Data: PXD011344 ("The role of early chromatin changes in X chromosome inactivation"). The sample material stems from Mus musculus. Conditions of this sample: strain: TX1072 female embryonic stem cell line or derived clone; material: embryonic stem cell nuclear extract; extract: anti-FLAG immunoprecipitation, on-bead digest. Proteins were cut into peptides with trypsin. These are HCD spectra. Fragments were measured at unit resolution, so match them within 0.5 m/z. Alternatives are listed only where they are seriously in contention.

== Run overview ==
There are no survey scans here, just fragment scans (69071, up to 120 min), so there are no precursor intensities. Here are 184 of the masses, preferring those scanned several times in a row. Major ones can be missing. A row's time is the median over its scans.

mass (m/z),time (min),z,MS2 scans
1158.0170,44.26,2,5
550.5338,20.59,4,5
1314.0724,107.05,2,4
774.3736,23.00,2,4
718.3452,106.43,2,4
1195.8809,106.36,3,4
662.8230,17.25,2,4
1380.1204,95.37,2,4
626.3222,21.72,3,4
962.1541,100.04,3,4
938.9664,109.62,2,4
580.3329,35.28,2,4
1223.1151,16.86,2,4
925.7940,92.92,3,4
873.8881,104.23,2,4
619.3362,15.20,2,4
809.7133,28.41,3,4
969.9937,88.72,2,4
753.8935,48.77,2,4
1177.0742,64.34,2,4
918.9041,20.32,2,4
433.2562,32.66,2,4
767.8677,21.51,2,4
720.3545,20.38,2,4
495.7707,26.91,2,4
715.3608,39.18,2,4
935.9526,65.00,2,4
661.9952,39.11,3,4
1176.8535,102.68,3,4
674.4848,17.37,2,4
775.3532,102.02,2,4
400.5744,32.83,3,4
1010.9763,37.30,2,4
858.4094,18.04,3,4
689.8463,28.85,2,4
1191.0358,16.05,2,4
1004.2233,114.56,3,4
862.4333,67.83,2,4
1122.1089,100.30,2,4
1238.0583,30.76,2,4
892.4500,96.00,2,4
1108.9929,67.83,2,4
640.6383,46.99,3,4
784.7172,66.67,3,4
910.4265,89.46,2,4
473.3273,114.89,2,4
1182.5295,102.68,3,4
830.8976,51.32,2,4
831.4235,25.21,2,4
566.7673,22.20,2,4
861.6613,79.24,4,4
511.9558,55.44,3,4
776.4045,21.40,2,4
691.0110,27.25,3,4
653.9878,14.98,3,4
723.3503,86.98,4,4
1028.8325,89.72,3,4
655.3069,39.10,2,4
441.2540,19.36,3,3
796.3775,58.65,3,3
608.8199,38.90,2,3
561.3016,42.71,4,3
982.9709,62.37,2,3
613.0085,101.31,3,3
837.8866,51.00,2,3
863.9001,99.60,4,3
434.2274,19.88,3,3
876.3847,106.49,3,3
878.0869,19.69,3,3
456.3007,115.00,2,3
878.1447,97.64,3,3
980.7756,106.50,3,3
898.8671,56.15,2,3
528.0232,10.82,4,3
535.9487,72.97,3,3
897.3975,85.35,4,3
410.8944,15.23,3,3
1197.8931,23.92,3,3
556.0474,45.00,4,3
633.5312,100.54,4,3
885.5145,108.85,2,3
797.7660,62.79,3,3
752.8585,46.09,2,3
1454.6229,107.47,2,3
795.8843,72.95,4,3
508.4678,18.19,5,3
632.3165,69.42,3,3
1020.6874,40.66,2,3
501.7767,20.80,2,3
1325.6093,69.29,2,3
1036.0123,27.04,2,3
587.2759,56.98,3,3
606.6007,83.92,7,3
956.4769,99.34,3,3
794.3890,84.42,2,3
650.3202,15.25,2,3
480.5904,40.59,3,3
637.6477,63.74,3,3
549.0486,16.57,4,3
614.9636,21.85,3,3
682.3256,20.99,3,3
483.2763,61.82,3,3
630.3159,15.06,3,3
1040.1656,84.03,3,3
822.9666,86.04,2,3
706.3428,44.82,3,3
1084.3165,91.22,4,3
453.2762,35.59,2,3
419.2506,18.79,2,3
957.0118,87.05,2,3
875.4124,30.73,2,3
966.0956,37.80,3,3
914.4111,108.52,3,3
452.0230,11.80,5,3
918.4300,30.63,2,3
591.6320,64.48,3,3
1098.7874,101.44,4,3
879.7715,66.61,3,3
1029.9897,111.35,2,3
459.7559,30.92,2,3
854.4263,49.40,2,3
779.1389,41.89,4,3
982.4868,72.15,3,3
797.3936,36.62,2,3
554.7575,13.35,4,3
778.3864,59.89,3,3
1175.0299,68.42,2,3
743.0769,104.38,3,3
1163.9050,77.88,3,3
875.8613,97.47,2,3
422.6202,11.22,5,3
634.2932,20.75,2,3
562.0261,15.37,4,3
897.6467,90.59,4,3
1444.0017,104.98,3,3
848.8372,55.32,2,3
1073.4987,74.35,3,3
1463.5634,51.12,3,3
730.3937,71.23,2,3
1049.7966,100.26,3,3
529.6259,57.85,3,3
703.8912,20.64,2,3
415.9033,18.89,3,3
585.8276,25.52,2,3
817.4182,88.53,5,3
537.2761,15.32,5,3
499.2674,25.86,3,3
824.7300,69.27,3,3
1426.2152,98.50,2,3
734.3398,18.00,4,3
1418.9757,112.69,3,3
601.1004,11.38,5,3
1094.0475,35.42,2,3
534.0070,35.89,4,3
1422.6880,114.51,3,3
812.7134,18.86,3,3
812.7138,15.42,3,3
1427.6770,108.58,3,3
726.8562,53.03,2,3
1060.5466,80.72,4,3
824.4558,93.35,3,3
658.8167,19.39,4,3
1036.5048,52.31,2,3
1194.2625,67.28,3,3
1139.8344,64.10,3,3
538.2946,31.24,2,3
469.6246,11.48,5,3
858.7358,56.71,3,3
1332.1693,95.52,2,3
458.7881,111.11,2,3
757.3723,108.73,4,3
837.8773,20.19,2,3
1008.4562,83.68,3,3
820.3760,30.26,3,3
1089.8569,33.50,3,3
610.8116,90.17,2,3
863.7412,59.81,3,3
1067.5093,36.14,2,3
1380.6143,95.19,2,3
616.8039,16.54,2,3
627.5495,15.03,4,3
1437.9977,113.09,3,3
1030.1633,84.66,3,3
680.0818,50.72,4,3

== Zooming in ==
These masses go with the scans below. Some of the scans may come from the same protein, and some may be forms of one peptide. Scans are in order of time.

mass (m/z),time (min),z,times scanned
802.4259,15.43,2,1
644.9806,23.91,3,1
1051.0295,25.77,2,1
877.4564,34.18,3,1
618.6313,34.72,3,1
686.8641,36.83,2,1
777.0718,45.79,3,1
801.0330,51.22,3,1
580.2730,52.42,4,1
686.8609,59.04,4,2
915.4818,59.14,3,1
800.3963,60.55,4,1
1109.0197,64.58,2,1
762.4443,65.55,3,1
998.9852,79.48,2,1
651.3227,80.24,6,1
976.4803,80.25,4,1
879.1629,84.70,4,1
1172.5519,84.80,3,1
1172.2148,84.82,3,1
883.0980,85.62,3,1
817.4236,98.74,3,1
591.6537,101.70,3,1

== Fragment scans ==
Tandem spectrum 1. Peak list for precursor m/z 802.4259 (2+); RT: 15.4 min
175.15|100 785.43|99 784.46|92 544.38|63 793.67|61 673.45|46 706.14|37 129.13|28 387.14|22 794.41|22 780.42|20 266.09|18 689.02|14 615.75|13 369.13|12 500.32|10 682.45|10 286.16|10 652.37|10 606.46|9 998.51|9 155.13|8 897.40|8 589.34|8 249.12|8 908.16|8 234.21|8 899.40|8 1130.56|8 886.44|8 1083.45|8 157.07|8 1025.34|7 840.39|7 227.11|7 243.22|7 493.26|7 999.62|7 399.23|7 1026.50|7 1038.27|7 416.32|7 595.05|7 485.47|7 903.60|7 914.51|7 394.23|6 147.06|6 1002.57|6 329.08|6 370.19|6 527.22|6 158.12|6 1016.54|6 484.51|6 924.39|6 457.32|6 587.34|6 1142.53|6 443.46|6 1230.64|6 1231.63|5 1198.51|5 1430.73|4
Peptide candidates:
- RLSSSSATLLNSPDR [90%]
Protein: Ensconsin (Map7, O88735)
Assignments: 129.13 is a1, 157.07 is y1-H2O, 175.15 is y1, 329.08 is a3, 369.13 is y3-H2O, 387.14 is y3, 416.32 is a4, 793.67 is prec-H2O^2+, 794.41 is prec-NH3^2+, 886.44 is b9-NH3, 897.40 is y8-H2O, 903.60 is b9, 998.51 is b10-H2O, 1016.54 is b10, 1130.56 is b11, 1142.53 is y11-H2O, 1230.64 is y12-NH3, 1231.63 is y12-NH3 iso1, 1430.73 is y14-NH3

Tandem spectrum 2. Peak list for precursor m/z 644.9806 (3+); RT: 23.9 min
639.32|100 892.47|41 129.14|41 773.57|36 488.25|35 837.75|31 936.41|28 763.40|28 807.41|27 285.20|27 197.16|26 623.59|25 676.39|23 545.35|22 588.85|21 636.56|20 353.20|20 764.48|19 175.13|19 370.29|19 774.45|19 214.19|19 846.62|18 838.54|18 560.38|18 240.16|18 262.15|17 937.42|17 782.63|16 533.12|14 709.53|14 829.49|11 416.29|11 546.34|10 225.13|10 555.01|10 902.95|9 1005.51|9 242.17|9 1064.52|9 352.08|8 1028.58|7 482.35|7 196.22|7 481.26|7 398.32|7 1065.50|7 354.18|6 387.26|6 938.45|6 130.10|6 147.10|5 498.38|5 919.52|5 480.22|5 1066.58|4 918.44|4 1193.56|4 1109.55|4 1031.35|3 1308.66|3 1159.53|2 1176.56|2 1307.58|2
Peptide candidates:
- QLQQQNEKEMMEQIR [99%]
Protein: Unconventional myosin-IXa (Myo9a, Q8C170)
Assignments: 175.13 is y1, 214.19 is a2, 225.13 is b2-NH3, 242.17 is b2, 353.20 is b3-NH3, 354.18 is b3-NH3 iso1, 370.29 is b3, 398.32 is y3-H2O, 416.29 is y3, 480.22 is b4-H2O, 481.26 is b4-NH3, 498.38 is b4, 533.12 is y8^2+, 545.35 is y4, 546.34 is y4 iso1, 555.01 is b9-H2O^2+, 639.32 is prec-H2O^3+, 676.39 is y5, 709.53 is y11-H2O^2+, 773.57 is y12-H2O^2+, 782.63 is y12^2+, 807.41 is y6, 846.62 is y13^2+, 902.95 is y14^2+, 918.44 is y7-H2O, 919.52 is y7-NH3, 936.41 is y7, 937.42 is y7 iso1, 1064.52 is y8, 1065.50 is y8 iso1, 1109.55 is b9-NH3, 1176.56 is y9-NH3, 1193.56 is y9, 1307.58 is y10

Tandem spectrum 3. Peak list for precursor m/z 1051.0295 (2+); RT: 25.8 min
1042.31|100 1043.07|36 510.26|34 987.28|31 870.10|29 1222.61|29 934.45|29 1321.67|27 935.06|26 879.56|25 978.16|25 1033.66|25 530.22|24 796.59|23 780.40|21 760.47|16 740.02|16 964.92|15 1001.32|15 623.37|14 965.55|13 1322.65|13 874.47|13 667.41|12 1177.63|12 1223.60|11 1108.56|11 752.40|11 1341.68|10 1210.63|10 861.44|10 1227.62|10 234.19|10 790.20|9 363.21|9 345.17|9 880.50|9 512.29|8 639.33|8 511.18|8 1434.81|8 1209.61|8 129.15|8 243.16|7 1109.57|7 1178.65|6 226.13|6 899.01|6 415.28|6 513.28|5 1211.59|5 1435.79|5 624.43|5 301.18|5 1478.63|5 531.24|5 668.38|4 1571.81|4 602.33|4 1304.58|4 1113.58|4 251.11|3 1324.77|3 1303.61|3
Peptide candidates:
- TANKDHLVNAYNHLFESK [99%]
Protein: Peptidyl-prolyl cis-trans isomerase FKBP3 (Fkbp3, Q62446)
Assignments: 129.15 is y1-H2O, 234.19 is y2, 345.17 is y3-H2O, 363.21 is y3, 415.28 is b4, 510.26 is y4, 511.18 is y4 iso1, 512.29 is b5-H2O, 530.22 is b5, 531.24 is b5 iso1, 623.37 is y5, 624.43 is y5 iso1, 639.33 is a6, 667.41 is b6, 668.38 is b6 iso1, 740.02 is b13^2+, 752.40 is a7, 760.47 is y6, 780.40 is b7, 796.59 is b14^2+, 861.44 is b8-H2O, 870.10 is b15^2+, 874.47 is y7, 879.56 is b8, 880.50 is b8 iso1, 899.01 is y15-H2O^2+, 934.45 is b16^2+, 964.92 is y16^2+, 978.16 is b17^2+, 1042.31 is prec-H2O^2+, 1108.56 is y9, 1109.57 is y9 iso1, 1209.61 is b11-H2O, 1210.63 is b11-NH3, 1211.59 is b11-NH3 iso1, 1222.61 is y10, 1223.60 is y10 iso1, 1227.62 is b11, 1303.61 is y11-H2O, 1304.58 is y11-NH3, 1321.67 is y11, 1322.65 is y11 iso1, 1324.77 is b12-NH3, 1341.68 is b12, 1434.81 is y12, 1435.79 is y12 iso1, 1478.63 is b13, 1571.81 is y13

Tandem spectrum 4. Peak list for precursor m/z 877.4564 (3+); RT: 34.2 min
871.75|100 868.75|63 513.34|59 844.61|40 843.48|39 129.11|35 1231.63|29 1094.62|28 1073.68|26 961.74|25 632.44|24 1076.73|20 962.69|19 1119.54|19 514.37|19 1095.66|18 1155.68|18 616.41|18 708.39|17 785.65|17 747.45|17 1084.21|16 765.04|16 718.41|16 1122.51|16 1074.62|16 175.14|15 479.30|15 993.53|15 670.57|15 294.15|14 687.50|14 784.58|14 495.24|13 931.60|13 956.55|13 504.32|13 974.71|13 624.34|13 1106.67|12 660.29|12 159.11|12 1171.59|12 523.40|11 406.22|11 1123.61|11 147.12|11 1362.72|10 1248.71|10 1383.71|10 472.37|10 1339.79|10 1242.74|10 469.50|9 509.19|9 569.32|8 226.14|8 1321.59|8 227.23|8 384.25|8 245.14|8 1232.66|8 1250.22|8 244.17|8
Peptide candidates:
- QSRLPASNTSLLDKDGIFAHSASSK [90%]
Protein: Unconventional myosin-IXa (Myo9a, Q8C170)
Assignments: 129.11 is y1-H2O, 147.12 is y1, 479.30 is y5, 616.41 is y6, 624.34 is y12^2+, 660.29 is y19^3+, 687.50 is y7, 718.41 is b20^3+, 747.45 is b14-H2O^2+ or b21^3+, 871.75 is prec-H2O^3+, 1073.68 is y21^2+, 1076.73 is b20^2+, 1119.54 is y11, 1155.68 is b11 or b22^2+, 1242.74 is b24^2+ or y24-H2O^2+, 1362.72 is y13, 1383.71 is b13

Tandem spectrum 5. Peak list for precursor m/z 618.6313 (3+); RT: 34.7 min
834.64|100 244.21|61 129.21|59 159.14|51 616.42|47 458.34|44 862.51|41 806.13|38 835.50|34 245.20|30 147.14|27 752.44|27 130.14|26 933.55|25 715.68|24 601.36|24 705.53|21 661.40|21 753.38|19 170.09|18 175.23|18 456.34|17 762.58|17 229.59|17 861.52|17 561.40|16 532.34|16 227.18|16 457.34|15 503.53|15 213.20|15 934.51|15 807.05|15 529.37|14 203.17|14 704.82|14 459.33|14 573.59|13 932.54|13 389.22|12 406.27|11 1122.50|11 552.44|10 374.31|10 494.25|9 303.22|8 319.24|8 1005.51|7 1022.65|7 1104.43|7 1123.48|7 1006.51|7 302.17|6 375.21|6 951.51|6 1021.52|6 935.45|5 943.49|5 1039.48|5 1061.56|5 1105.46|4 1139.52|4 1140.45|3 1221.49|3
Peptide candidates:
- WGSDFDRSSTVSAPVSR [99%]
Protein: Unconventional myosin-XVIIIa (Myo18a, A0A4Y5WWJ7)
Assignments: 159.14 is imm. W, 175.23 is y1, 244.21 is b2, 303.22 is a3, 458.34 is y4, 459.33 is y4 iso1, 529.37 is y5, 561.40 is b10-H2O^2+, 616.42 is y6, 704.82 is y13^2+, 762.58 is y14^2+, 806.13 is y15^2+, 834.64 is y16^2+, 951.51 is b8, 1021.52 is b9-NH3, 1122.50 is b10-NH3, 1123.48 is b10-NH3 iso1, 1139.52 is b10, 1140.45 is b10 iso1

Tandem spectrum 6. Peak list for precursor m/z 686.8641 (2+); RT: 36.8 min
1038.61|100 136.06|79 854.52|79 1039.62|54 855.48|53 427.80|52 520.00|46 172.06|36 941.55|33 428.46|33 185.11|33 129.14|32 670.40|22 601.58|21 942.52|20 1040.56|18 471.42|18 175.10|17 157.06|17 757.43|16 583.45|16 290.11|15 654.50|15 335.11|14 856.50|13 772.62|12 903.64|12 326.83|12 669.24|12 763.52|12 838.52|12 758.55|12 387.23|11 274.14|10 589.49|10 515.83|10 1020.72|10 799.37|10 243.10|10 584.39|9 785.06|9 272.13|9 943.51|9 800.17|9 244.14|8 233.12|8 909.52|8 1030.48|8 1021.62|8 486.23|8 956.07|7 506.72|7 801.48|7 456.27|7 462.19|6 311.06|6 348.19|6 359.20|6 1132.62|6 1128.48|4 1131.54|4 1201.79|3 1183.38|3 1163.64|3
Peptide candidates:
- GNYPSPSSPVIVR [99%]
Protein: Unconventional myosin-IXa (Myo9a, Q8C170)
Assignments: 136.06 is imm. Y, 157.06 is y1-H2O, 172.06 is b2, 175.10 is y1, 274.14 is y2, 326.83 is y6-H2O^2+, 335.11 is b3, 387.23 is y3, 427.80 is y8^2+, 471.42 is y9^2+, 486.23 is y4, 520.00 is y10^2+, 583.45 is y5, 601.58 is y11^2+, 670.40 is y6, 757.43 is y7, 854.52 is y8, 855.48 is y8 iso1, 941.55 is y9, 942.52 is y9 iso1, 1038.61 is y10, 1039.62 is y10 iso1, 1201.79 is y11

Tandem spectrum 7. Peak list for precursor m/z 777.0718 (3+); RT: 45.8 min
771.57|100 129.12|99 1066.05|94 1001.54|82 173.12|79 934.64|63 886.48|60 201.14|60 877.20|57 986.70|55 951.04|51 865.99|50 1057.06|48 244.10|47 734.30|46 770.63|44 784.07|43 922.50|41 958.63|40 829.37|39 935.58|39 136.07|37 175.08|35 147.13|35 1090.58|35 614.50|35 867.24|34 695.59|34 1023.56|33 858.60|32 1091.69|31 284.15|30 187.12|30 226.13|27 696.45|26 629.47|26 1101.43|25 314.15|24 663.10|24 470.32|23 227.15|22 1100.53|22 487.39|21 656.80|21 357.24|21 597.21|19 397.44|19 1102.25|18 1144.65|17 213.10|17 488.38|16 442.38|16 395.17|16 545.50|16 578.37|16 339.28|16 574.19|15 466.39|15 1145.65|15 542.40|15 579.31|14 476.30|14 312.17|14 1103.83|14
Peptide candidates:
- KDIIKFLQDHGSDSFLAEHK with an M+1 precursor [99%]
Protein: Peptidyl-prolyl cis-trans isomerase FKBP3 (Fkbp3, Q62446)
Assignments: 129.12 is y1-H2O, 147.13 is y1, 226.13 is b2-H2O, 244.10 is b2, 284.15 is y2, 339.28 is b3-H2O, 357.24 is b3, 395.17 is y3-H2O, 442.38 is a4 or y12-H2O^3+, 466.39 is y4-H2O, 470.32 is b4, 597.21 is y5, 614.50 is y11^2+, 734.30 is y19^3+, 858.60 is b7, 865.99 is y15^2+, 958.63 is b17^2+, 986.70 is y17^2+ or b8, 1090.58 is y10, 1100.53 is y19^2+

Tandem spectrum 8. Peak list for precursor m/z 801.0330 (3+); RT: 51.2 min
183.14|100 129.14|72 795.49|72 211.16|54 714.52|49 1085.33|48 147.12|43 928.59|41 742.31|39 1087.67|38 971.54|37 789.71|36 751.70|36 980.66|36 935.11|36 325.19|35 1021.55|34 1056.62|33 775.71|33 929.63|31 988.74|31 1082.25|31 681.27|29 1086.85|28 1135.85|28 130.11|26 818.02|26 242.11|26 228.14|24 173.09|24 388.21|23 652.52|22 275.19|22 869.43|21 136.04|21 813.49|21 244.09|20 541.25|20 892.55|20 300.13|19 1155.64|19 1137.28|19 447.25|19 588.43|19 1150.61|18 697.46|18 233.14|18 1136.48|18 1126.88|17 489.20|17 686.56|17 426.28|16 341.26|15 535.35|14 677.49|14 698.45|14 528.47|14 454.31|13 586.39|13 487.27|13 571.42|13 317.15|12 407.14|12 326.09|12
Peptide candidates: unknown

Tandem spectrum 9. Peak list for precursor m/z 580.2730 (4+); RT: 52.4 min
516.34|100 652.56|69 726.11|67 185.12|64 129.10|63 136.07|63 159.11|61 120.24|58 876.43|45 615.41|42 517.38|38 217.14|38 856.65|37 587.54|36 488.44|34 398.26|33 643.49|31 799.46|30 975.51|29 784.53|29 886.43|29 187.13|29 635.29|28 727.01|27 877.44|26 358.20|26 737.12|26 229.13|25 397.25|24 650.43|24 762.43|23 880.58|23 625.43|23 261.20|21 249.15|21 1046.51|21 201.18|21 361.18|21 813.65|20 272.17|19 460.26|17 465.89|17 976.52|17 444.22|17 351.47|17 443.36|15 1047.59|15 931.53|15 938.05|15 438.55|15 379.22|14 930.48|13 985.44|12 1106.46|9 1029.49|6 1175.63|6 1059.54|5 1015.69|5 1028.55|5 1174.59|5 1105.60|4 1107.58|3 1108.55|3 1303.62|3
Peptide candidates:
- GGESIYGGFFEDESFAVKHNK [99%]
Protein: Peptidyl-prolyl cis-trans isomerase G (Ppig, A2AR02)
Assignments: 120.24 is imm. F, 129.10 is y1-H2O, 136.07 is imm. Y, 261.20 is y2, 361.18 is b8^2+, 398.26 is y3, 444.22 is b5, 465.89 is y8^2+, 587.54 is y10^2+, 625.43 is y5, 652.56 is y11^2+, 726.11 is y12^2+, 799.46 is y13^2+, 856.65 is y15^2+, 930.48 is y8, 938.05 is y16^2+, 985.44 is y17-H2O^2+, 1015.69 is b10, 1059.54 is y9, 1174.59 is y10, 1303.62 is y11

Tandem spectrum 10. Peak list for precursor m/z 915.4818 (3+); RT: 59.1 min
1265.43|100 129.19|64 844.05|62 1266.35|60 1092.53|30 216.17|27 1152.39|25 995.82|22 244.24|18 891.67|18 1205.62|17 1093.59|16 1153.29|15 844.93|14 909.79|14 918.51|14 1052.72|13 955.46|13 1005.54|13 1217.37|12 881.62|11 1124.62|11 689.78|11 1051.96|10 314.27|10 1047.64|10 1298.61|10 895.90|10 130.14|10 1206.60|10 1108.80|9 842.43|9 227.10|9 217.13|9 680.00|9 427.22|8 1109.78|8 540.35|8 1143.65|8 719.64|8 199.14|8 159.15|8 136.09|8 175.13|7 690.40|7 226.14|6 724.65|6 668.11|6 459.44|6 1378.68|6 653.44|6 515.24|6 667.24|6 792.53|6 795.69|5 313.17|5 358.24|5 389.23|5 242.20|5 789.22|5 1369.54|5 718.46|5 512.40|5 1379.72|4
Peptide candidates:
- SKPESLILDEGELKISSPNTFTNPK [99%]
Protein: Unconventional myosin-IXa (Myo9a, Q8C170)
Assignments: 129.19 is y1-H2O, 199.14 is b2-NH3, 216.17 is b2, 226.14 is y2-H2O, 227.10 is y2-NH3, 244.24 is y2, 313.17 is b3, 358.24 is y3, 690.40 is y6-NH3, 844.05 is y23^3+, 881.62 is y16^2+, 909.79 is prec-H2O^3+, 918.51 is y8, 995.82 is y18^2+, 1005.54 is y9, 1051.96 is y19^2+, 1092.53 is y10, 1093.59 is y10 iso1, 1108.80 is y20^2+, 1152.39 is y21^2+, 1205.62 is y11, 1206.60 is y11 iso1, 1265.43 is y23^2+, 1298.61 is b12

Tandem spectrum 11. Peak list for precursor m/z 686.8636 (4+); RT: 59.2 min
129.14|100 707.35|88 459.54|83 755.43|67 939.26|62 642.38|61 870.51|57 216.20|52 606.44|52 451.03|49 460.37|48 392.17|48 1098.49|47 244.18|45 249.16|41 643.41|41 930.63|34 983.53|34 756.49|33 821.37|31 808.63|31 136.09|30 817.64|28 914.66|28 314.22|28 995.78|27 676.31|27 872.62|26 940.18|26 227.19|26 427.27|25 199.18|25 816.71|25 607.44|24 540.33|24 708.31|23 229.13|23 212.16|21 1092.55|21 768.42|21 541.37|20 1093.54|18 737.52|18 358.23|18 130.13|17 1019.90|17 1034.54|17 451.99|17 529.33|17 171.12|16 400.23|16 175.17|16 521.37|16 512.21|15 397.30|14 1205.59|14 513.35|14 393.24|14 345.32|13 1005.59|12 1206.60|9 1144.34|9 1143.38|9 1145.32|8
The same neutral mass as scan 10, at another charge and at about the same time. Shared peaks include scan 10's b2, y2, y3, y9, y10, y11 and y18^2+.
Peptide candidates:
- SKPESLILDEGELKISSPNTFTNPK [99%]
Protein: Unconventional myosin-IXa (Myo9a, Q8C170)
Assignments: 129.14 is y1-H2O, 199.18 is b2-NH3, 216.20 is b2, 227.19 is y2-NH3, 244.18 is y2, 358.23 is y3, 512.21 is b5-NH3, 529.33 is b5, 606.44 is y5, 607.44 is y5 iso1, 642.38 is b6, 707.35 is y6, 708.31 is y6 iso1, 737.52 is b7-H2O, 755.43 is b7, 756.49 is b7 iso1, 768.42 is y21^3+, 821.37 is y7, 870.51 is b16^2+, 872.62 is y16-H2O^2+, 939.26 is y17^2+, 983.53 is b9, 995.78 is y18^2+, 1005.59 is y9, 1019.90 is b19^2+, 1092.55 is y10, 1093.54 is y10 iso1, 1205.59 is y11, 1206.60 is y11 iso1

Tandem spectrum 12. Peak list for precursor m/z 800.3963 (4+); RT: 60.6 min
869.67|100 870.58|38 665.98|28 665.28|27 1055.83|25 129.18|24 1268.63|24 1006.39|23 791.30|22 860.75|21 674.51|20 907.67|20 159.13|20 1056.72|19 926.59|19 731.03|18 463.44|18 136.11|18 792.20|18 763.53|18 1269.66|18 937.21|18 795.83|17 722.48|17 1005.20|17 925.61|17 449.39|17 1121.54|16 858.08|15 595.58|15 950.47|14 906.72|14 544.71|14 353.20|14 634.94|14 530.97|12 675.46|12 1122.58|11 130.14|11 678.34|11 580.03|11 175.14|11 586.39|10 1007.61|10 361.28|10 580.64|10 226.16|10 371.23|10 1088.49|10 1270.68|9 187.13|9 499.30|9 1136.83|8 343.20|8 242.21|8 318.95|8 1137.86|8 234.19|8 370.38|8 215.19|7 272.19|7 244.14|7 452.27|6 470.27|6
Peptide candidates:
- KGDVVHCWYTGTLPDGTVFDTNIQTSSKK with an M+1 precursor [95%]
Protein: Peptidyl-prolyl cis-trans isomerase FKBP3 (Fkbp3, Q62446)
Assignments: 136.11 is imm. Y, 159.13 is imm. W, 318.95 is b6^2+, 370.38 is b7^2+, 449.39 is y4, 463.44 is b8^2+, 499.30 is b5, 544.71 is b9^2+, 580.03 is y16^3+, 634.94 is y11^2+, 674.51 is b12^2+, 678.34 is y6, 731.03 is b13^2+, 763.53 is y14^2+, 791.30 is y7, 795.83 is prec-H2O^4+, 869.67 is y16^2+, 1005.20 is y19^2+, 1006.39 is y9, 1055.83 is y20^2+, 1088.49 is b9, 1121.54 is y10, 1122.58 is y10 iso1, 1136.83 is y21^2+, 1268.63 is y11, 1269.66 is y11 iso1

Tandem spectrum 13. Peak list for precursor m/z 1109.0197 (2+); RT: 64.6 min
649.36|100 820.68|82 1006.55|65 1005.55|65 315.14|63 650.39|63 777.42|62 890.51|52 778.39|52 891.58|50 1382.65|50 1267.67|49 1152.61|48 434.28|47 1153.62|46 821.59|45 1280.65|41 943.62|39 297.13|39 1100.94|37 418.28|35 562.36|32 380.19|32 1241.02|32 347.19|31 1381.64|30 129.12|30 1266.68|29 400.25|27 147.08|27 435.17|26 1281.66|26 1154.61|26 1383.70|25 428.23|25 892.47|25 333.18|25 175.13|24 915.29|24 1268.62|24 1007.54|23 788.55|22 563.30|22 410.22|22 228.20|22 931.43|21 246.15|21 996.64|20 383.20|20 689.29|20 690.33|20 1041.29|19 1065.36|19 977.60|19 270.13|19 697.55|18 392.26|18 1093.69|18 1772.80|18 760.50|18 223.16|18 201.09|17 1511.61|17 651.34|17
Peptide candidates:
- ASSSLGGFEDNFDLQSQSTVK [99%]
Protein: Synaptojanin-1 (Synj1, Q8CHC4)
Assignments: 129.12 is y1-H2O, 147.08 is y1, 228.20 is y2-H2O or b3-H2O, 246.15 is b3 or y2, 315.14 is b4-H2O, 333.18 is b4, 347.19 is y3, 418.28 is a5, 428.23 is b5-H2O, 434.28 is y4, 562.36 is y5, 649.36 is y6, 689.29 is b8-H2O, 777.42 is y7, 890.51 is y8, 977.60 is y18-H2O^2+, 1005.55 is y9, 1065.36 is b11, 1152.61 is y10, 1266.68 is y11, 1381.64 is y12

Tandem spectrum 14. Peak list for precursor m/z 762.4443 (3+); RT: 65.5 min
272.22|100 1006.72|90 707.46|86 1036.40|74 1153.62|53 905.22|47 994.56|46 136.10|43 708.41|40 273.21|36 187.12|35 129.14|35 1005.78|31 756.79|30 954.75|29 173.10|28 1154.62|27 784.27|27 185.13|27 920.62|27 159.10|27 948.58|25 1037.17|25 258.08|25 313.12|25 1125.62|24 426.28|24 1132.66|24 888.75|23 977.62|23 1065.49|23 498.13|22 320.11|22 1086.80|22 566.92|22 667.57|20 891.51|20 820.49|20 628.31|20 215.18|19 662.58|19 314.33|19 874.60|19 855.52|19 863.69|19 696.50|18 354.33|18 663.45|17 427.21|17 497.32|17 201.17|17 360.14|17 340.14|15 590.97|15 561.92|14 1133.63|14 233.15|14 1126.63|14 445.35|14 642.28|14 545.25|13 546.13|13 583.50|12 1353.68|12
Peptide candidates:
- ITYVVRPGPGLP(ox)AGALPLAGPPR [70%]
- something else [30%]
Protein: Latent-transforming growth factor beta-binding protein 1 (Ltbp1, Q8CG19), if the peptide is right
Assignments: 136.10 is imm. Y, 185.13 is y3^2+, 187.12 is a2, 215.18 is b2, 272.22 is y2, 354.33 is y7^2+, 360.14 is b3-H2O, 426.28 is y4, 497.32 is y5, 566.92 is y12^2+, 707.46 is y7, 708.41 is y7 iso1, 756.79 is prec-H2O^3+, 820.49 is y8, 855.52 is y18^2+, 874.60 is y9-NH3, 891.51 is y9, 905.22 is y19^2+, 948.58 is y10, 954.75 is y20^2+, 1036.40 is y21^2+, 1086.80 is y22^2+, 1132.66 is y12, 1133.63 is y12 iso1, 1153.62 is b11, 1154.62 is b11 iso1

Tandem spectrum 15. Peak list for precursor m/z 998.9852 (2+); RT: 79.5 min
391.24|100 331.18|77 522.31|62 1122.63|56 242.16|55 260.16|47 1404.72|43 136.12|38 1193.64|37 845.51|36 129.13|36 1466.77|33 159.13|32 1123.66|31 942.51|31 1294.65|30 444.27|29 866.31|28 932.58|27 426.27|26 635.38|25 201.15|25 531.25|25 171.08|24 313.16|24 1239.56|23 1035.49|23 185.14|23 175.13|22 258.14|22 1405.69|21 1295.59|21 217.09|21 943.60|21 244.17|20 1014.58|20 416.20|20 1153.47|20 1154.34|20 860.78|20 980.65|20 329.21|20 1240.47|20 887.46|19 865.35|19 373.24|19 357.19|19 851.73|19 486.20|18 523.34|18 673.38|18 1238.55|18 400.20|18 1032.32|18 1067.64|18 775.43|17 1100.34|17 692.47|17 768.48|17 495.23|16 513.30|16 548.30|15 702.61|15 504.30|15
Peptide candidates:
- STAALSGDTASCSPIIMPFK [99%]
Protein: Ensconsin (Map7, O88735)
Assignments: 129.13 is y1-H2O, 171.08 is b2-H2O, 242.16 is b3-H2O, 260.16 is b3, 313.16 is b4-H2O, 331.18 is b4, 373.24 is y3-H2O, 391.24 is y3, 416.20 is a5, 426.27 is b5-H2O, 444.27 is b5, 504.30 is y4-H2O, 513.30 is b6-H2O, 522.31 is y4, 523.34 is y4 iso1, 531.25 is b6, 635.38 is y5, 845.51 is y7, 932.58 is y8, 1035.49 is y9, 1122.63 is y10, 1123.66 is y10 iso1, 1193.64 is y11, 1294.65 is y12, 1295.59 is y12 iso1, 1466.77 is y14

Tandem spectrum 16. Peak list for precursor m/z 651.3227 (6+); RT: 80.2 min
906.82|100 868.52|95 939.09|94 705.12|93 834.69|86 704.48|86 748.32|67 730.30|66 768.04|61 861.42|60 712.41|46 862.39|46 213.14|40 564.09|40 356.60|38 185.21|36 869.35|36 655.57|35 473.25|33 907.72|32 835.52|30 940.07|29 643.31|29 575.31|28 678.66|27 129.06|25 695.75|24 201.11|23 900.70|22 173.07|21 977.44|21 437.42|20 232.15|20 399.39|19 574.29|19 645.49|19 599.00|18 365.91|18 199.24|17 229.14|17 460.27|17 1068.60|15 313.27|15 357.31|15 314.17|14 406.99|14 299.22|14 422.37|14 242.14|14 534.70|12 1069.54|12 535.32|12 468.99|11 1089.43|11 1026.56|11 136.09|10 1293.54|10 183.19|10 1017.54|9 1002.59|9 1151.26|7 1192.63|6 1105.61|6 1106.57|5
Peptide candidates:
- RGSGDTSSLIDPDTSLSELRDIYDLKDQIHDVEGR [99%]
Protein: Leucine-rich repeat flightless-interacting protein 2 (Lrrfip2, A0A668KLE1)
Assignments: 129.06 is a1, 136.09 is imm. Y, 232.15 is y2, 356.60 is y6^2+, 460.27 is y4, 473.25 is b5, 534.70 is y9^2+, 574.29 is b6, 575.31 is y5, 599.00 is y10^2+, 643.31 is b7-H2O, 655.57 is y11^2+, 695.75 is y17^3+, 712.41 is y6, 730.30 is b8-H2O, 748.32 is b8, 768.04 is y19^3+, 834.69 is y21^3+, 861.42 is b9, 868.52 is y22^3+, 906.82 is y23^3+, 939.09 is y24^3+, 1068.60 is y9, 1069.54 is y9 iso1, 1089.43 is b11, 1151.26 is y19^2+

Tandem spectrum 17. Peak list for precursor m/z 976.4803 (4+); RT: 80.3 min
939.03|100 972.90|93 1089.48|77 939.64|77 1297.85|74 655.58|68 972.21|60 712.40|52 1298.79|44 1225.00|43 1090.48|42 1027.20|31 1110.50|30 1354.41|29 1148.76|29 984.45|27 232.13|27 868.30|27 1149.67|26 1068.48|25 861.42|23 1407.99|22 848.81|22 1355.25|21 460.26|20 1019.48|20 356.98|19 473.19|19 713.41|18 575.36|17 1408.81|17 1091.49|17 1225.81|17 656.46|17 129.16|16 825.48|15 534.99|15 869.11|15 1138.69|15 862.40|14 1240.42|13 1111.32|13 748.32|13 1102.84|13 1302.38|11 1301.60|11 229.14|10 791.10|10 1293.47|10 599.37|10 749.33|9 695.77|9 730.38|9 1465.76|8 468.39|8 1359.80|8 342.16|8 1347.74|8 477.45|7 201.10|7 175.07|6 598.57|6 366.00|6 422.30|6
The same neutral mass as scan 16, at another charge and at about the same time. The peaks in common include scan 16's y5, y6, y9, y9^2+, y11^2+, y17^3+, y22^3+ and y24^3+.
Peptide candidates:
- RGSGDTSSLIDPDTSLSELRDIYDLKDQIHDVEGR [99%]
Protein: Leucine-rich repeat flightless-interacting protein 2 (Lrrfip2, A0A668KLE1)
Assignments: 129.16 is a1, 175.07 is y1, 232.13 is y2, 422.30 is b9-H2O^2+, 460.26 is y4, 468.39 is y8-H2O^2+, 473.19 is b5, 477.45 is y8^2+, 534.99 is y9^2+, 575.36 is y5, 655.58 is y11^2+, 695.77 is y17^3+, 712.40 is y6, 713.41 is y6 iso1, 730.38 is b8-H2O, 748.32 is b8, 825.48 is y7, 861.42 is b9, 862.40 is b9 iso1, 868.30 is y22^3+, 939.03 is y24^3+, 972.21 is prec-H2O^4+, 984.45 is b27^3+, 1027.20 is b28^3+, 1068.48 is y9, 1089.48 is b11, 1090.48 is b11 iso1, 1110.50 is b30^3+ or y29^3+, 1148.76 is b31^3+, 1240.42 is b23^2+, 1297.85 is b24^2+, 1301.60 is b13, 1354.41 is b25^2+, 1407.99 is y24^2+

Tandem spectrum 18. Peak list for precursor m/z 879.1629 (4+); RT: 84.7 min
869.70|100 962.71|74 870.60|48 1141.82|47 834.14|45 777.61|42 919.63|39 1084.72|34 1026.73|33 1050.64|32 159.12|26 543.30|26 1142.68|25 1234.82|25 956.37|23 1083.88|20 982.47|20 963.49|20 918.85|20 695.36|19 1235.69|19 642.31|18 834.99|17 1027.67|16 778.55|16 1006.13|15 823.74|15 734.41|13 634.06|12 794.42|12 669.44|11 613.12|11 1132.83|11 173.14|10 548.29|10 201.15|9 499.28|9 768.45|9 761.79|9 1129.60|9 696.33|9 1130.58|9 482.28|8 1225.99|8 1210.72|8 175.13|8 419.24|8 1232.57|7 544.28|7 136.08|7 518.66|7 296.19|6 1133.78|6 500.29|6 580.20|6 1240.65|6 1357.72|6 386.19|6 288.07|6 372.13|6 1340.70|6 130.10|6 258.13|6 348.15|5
Peptide candidates:
- LSLGQSCLDEWDDGASVALSEAHSQFSHPSLAR [99%]
Protein: Unconventional myosin-XVIIIa (Myo18a, A0A4Y5WWJ7)
Assignments: 159.12 is imm. W, 173.14 is a2, 175.13 is y1, 201.15 is b2, 296.19 is b3-H2O, 482.28 is b5-NH3, 499.28 is b5, 543.30 is y5, 544.28 is y5 iso1, 580.20 is y16^3+, 613.12 is y17^3+, 634.06 is y11^2+, 642.31 is y18^3+, 669.44 is y12^2+, 777.61 is y14^2+, 823.74 is y23^3+, 834.14 is y15^2+, 869.70 is y16^2+, 918.85 is y17^2+, 962.71 is y18^2+, 1006.13 is y28^3+, 1026.73 is y20^2+, 1083.88 is y21^2+, 1129.60 is y10, 1141.82 is y22^2+, 1232.57 is b11, 1234.82 is y23^2+

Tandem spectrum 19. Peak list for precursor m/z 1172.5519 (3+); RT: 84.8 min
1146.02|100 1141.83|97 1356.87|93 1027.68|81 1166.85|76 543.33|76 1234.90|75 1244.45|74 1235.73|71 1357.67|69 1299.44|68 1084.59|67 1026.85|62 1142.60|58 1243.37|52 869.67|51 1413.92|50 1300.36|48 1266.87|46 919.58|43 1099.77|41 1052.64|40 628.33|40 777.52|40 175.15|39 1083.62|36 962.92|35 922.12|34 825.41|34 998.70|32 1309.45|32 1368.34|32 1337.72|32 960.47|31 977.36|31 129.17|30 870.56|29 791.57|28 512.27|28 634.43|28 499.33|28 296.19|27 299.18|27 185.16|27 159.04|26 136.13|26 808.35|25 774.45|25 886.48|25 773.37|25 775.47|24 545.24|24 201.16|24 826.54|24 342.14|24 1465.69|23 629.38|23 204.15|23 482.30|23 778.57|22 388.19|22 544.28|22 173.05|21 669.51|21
Peptide candidates:
- LSLGQSCLDEWDDGASVALSEAHSQFSHPSLAR with an M+2 precursor [90%]
- LSLGQSCLDEWDDGASVALSEAHSQ(deam)FSHPSLAR with an M+1 precursor [10%]
Protein: Unconventional myosin-XVIIIa (Myo18a, A0A4Y5WWJ7)
Assignments (best match): 159.04 is imm. W, 173.05 is a2, 175.15 is y1, 201.16 is b2, 296.19 is b3-H2O, 342.14 is y3-NH3, 482.30 is b5-NH3, 499.33 is b5, 543.33 is y5, 544.28 is y5 iso1, 669.51 is y12^2+, 774.45 is a8, 777.52 is y14^2+, 869.67 is y16^2+, 962.92 is y18^2+, 1026.85 is y20^2+, 1052.64 is b30^3+, 1141.83 is y22^2+, 1234.90 is y23^2+, 1266.87 is y11, 1299.44 is y24^2+, 1337.72 is y12, 1356.87 is y25^2+

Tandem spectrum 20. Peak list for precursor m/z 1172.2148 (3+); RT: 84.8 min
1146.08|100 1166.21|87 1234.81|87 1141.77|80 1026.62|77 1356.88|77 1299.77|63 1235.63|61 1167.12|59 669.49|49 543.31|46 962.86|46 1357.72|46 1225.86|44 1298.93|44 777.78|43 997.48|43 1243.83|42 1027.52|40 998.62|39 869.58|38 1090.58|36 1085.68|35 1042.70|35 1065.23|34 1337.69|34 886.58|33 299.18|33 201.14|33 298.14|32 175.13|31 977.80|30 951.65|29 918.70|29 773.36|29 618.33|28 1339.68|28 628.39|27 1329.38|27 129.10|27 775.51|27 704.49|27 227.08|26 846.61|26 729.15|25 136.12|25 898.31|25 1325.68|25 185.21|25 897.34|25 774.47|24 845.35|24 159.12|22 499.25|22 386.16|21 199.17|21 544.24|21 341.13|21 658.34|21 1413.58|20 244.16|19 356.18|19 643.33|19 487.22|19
Peptide candidates:
- LSLGQSCLDEWDDGASVALSEAHSQFSHPSLAR with an M+1 precursor [85%]
- something else [15%]
Protein: Unconventional myosin-XVIIIa (Myo18a, A0A4Y5WWJ7)
Assignments: 159.12 is imm. W, 175.13 is y1, 201.14 is b2, 341.13 is y3-H2O or y6^2+, 499.25 is b5, 543.31 is y5, 544.24 is y5 iso1, 669.49 is y12^2+, 869.58 is y16^2+, 897.34 is y8-NH3, 962.86 is y18^2+, 1026.62 is y20^2+, 1042.70 is y9, 1141.77 is y22^2+, 1166.21 is prec-H2O^3+, 1234.81 is y23^2+, 1298.93 is y24^2+, 1337.69 is y12, 1356.88 is y25^2+, 1413.58 is y26^2+

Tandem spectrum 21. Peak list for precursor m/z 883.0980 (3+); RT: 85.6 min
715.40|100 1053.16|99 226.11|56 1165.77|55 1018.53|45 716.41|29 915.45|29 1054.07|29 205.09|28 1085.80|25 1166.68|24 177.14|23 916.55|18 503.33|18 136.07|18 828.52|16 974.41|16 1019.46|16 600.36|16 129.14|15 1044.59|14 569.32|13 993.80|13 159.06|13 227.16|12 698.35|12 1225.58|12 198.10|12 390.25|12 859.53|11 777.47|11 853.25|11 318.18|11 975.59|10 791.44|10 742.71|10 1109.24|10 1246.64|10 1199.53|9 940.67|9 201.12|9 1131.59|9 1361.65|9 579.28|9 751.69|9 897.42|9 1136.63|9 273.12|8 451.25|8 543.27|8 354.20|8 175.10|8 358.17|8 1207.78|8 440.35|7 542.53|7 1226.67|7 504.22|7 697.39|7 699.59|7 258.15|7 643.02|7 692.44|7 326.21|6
Peptide candidates:
- GFLPQPQQKDFDDLCSLPDLNEK [99%]
Protein: Unconventional myosin-IXa (Myo9a, Q8C170)
Assignments: 129.14 is y1-H2O, 177.14 is a2, 205.09 is b2, 258.15 is y2-H2O, 318.18 is b3, 358.17 is y6^2+, 390.25 is y3, 503.33 is y4, 504.22 is y4 iso1, 543.27 is b5, 600.36 is y5-H2O, 692.44 is b12-H2O^2+, 697.39 is y6-H2O, 698.35 is y6-NH3, 715.40 is y6, 716.41 is y6 iso1, 777.47 is y20^3+, 828.52 is y7, 897.42 is y8-H2O, 915.45 is y8, 916.55 is y8 iso1, 940.67 is y16^2+, 1018.53 is y9, 1019.46 is y9 iso1, 1053.16 is y18^2+, 1131.59 is y10, 1165.77 is y20^2+, 1246.64 is y11, 1361.65 is y12

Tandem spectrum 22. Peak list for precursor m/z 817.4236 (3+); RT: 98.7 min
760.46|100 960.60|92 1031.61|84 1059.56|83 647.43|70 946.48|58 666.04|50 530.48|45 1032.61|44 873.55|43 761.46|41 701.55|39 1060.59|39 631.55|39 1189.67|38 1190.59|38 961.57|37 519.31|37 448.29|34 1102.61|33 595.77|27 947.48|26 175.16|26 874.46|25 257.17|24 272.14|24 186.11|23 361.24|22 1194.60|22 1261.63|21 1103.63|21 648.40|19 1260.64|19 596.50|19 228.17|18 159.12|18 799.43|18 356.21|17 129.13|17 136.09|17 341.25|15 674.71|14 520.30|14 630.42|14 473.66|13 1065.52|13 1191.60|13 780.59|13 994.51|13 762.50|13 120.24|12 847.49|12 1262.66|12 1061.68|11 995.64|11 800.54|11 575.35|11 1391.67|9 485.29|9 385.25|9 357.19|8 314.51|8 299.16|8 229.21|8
Peptide candidates:
- NAAVEKDAFIMASAASLLQASWR [99%]
Protein: Unconventional myosin-IXa (Myo9a, Q8C170)
Assignments: 120.24 is imm. F, 129.13 is b3^2+, 159.12 is imm. W, 175.16 is y1, 186.11 is b2, 257.17 is b3, 356.21 is b4, 361.24 is y2, 448.29 is y3, 485.29 is b5, 519.31 is y4, 520.30 is y4 iso1, 530.48 is b10^2+, 595.77 is b11^2+ or y11^2+, 631.55 is b12^2+, 647.43 is y5, 648.40 is y5 iso1, 666.04 is b13-H2O^2+, 701.55 is b14-H2O^2+, 760.46 is y6, 761.46 is y6 iso1, 780.59 is b16-H2O^2+, 799.43 is b8, 800.54 is b8 iso1, 873.55 is y7, 874.46 is y7 iso1, 946.48 is b9, 947.48 is b9 iso1, 960.60 is y8, 961.57 is y8 iso1, 1031.61 is y9, 1032.61 is y9 iso1, 1059.56 is b10, 1060.59 is b10 iso1, 1102.61 is y10, 1103.63 is y10 iso1, 1189.67 is y11, 1260.64 is y12, 1261.63 is b12, 1262.66 is b12 iso1, 1391.67 is y13

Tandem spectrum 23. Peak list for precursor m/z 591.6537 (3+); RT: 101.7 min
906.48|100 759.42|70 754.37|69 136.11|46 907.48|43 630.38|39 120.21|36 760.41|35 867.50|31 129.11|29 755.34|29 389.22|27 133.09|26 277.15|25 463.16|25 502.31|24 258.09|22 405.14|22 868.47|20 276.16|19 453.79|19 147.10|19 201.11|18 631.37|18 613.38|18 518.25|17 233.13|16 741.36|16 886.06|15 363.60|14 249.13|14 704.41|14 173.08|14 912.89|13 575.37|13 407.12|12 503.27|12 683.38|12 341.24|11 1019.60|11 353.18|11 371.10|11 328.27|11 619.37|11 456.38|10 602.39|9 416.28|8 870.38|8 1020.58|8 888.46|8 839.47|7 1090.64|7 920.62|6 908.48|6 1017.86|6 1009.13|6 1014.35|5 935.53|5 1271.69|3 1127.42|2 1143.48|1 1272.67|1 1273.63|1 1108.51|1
Peptide candidates:
- YKDLYALFEQILEK [99%]
Protein: Unconventional myosin-IXa (Myo9a, Q8C170)
Assignments: 120.21 is imm. F, 129.11 is y1-H2O, 136.11 is imm. Y, 147.10 is y1, 258.09 is y2-H2O, 276.16 is y2, 389.22 is y3, 407.12 is b3, 453.79 is y7^2+, 502.31 is y4, 613.38 is y5-NH3, 630.38 is y5, 631.37 is y5 iso1, 683.38 is b5, 741.36 is y12^2+ or y6-H2O, 754.37 is b6, 755.34 is b6 iso1, 759.42 is y6, 760.41 is y6 iso1, 839.47 is a7, 867.50 is b7, 868.47 is b7 iso1, 888.46 is y7-H2O, 906.48 is y7, 907.48 is y7 iso1, 1014.35 is b8, 1019.60 is y8, 1020.58 is y8 iso1, 1090.64 is y9, 1143.48 is b9, 1271.69 is b10, 1272.67 is b10 iso1

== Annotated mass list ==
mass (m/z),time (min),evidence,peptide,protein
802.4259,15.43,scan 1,RLSSSSATLLNSPDR,Map7
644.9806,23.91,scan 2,QLQQQNEKEMMEQIR,Myo9a
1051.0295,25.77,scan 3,TANKDHLVNAYNHLFESK,Fkbp3
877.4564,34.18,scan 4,QSRLPASNTSLLDKDGIFAHSASSK,Myo9a
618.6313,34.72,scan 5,WGSDFDRSSTVSAPVSR,Myo18a
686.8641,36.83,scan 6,GNYPSPSSPVIVR,Myo9a
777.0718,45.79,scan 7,KDIIKFLQDHGSDSFLAEHK with an M+1 precursor,Fkbp3
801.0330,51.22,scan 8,unlabelled,-
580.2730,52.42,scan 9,GGESIYGGFFEDESFAVKHNK,Ppig
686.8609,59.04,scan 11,SKPESLILDEGELKISSPNTFTNPK,Myo9a
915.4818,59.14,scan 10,SKPESLILDEGELKISSPNTFTNPK,Myo9a
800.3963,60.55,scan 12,KGDVVHCWYTGTLPDGTVFDTNIQTSSKK with an M+1 precursor,Fkbp3
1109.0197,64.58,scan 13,ASSSLGGFEDNFDLQSQSTVK,Synj1
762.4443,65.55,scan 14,ITYVVRPGPGLP(ox)AGALPLAGPPR (uncertain),"Ltbp1, if the peptide is right"
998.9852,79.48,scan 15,STAALSGDTASCSPIIMPFK,Map7
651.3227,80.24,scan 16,RGSGDTSSLIDPDTSLSELRDIYDLKDQIHDVEGR,Lrrfip2
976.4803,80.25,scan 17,RGSGDTSSLIDPDTSLSELRDIYDLKDQIHDVEGR,Lrrfip2
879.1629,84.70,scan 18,LSLGQSCLDEWDDGASVALSEAHSQFSHPSLAR,Myo18a
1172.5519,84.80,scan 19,LSLGQSCLDEWDDGASVALSEAHSQFSHPSLAR with an M+2 precursor,Myo18a
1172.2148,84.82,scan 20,LSLGQSCLDEWDDGASVALSEAHSQFSHPSLAR with an M+1 precursor,Myo18a
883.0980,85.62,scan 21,GFLPQPQQKDFDDLCSLPDLNEK,Myo9a
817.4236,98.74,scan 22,NAAVEKDAFIMASAASLLQASWR,Myo9a
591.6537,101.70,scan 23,YKDLYALFEQILEK,Myo9a

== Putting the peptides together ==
- Scans 1 and 15: 2 peptides of Ensconsin (Map7, O88735). These scans cover residues 198-212 and 242-261 of its 730 residues.
- Scans 2, 4, 6, 10, 11, 21, 22 and 23: 7 peptides of Unconventional myosin-IXa (Myo9a, Q8C170). These scans cover residues 138-160, 808-832, 1065-1087, 1343-1367, 1510-1524, 1925-1938 and 2289-2301 of its 2542 residues.
- Scans 3, 7 and 12: 3 peptides of Peptidyl-prolyl cis-trans isomerase FKBP3 (Fkbp3, Q62446). These scans cover residues 23-42, 53-70 and 127-155 of its 224 residues.
- Scans 5, 18, 19 and 20: 2 peptides of Unconventional myosin-XVIIIa (Myo18a, A0A4Y5WWJ7). These scans cover residues 2078-2094 and 2155-2187 of its 2409 residues.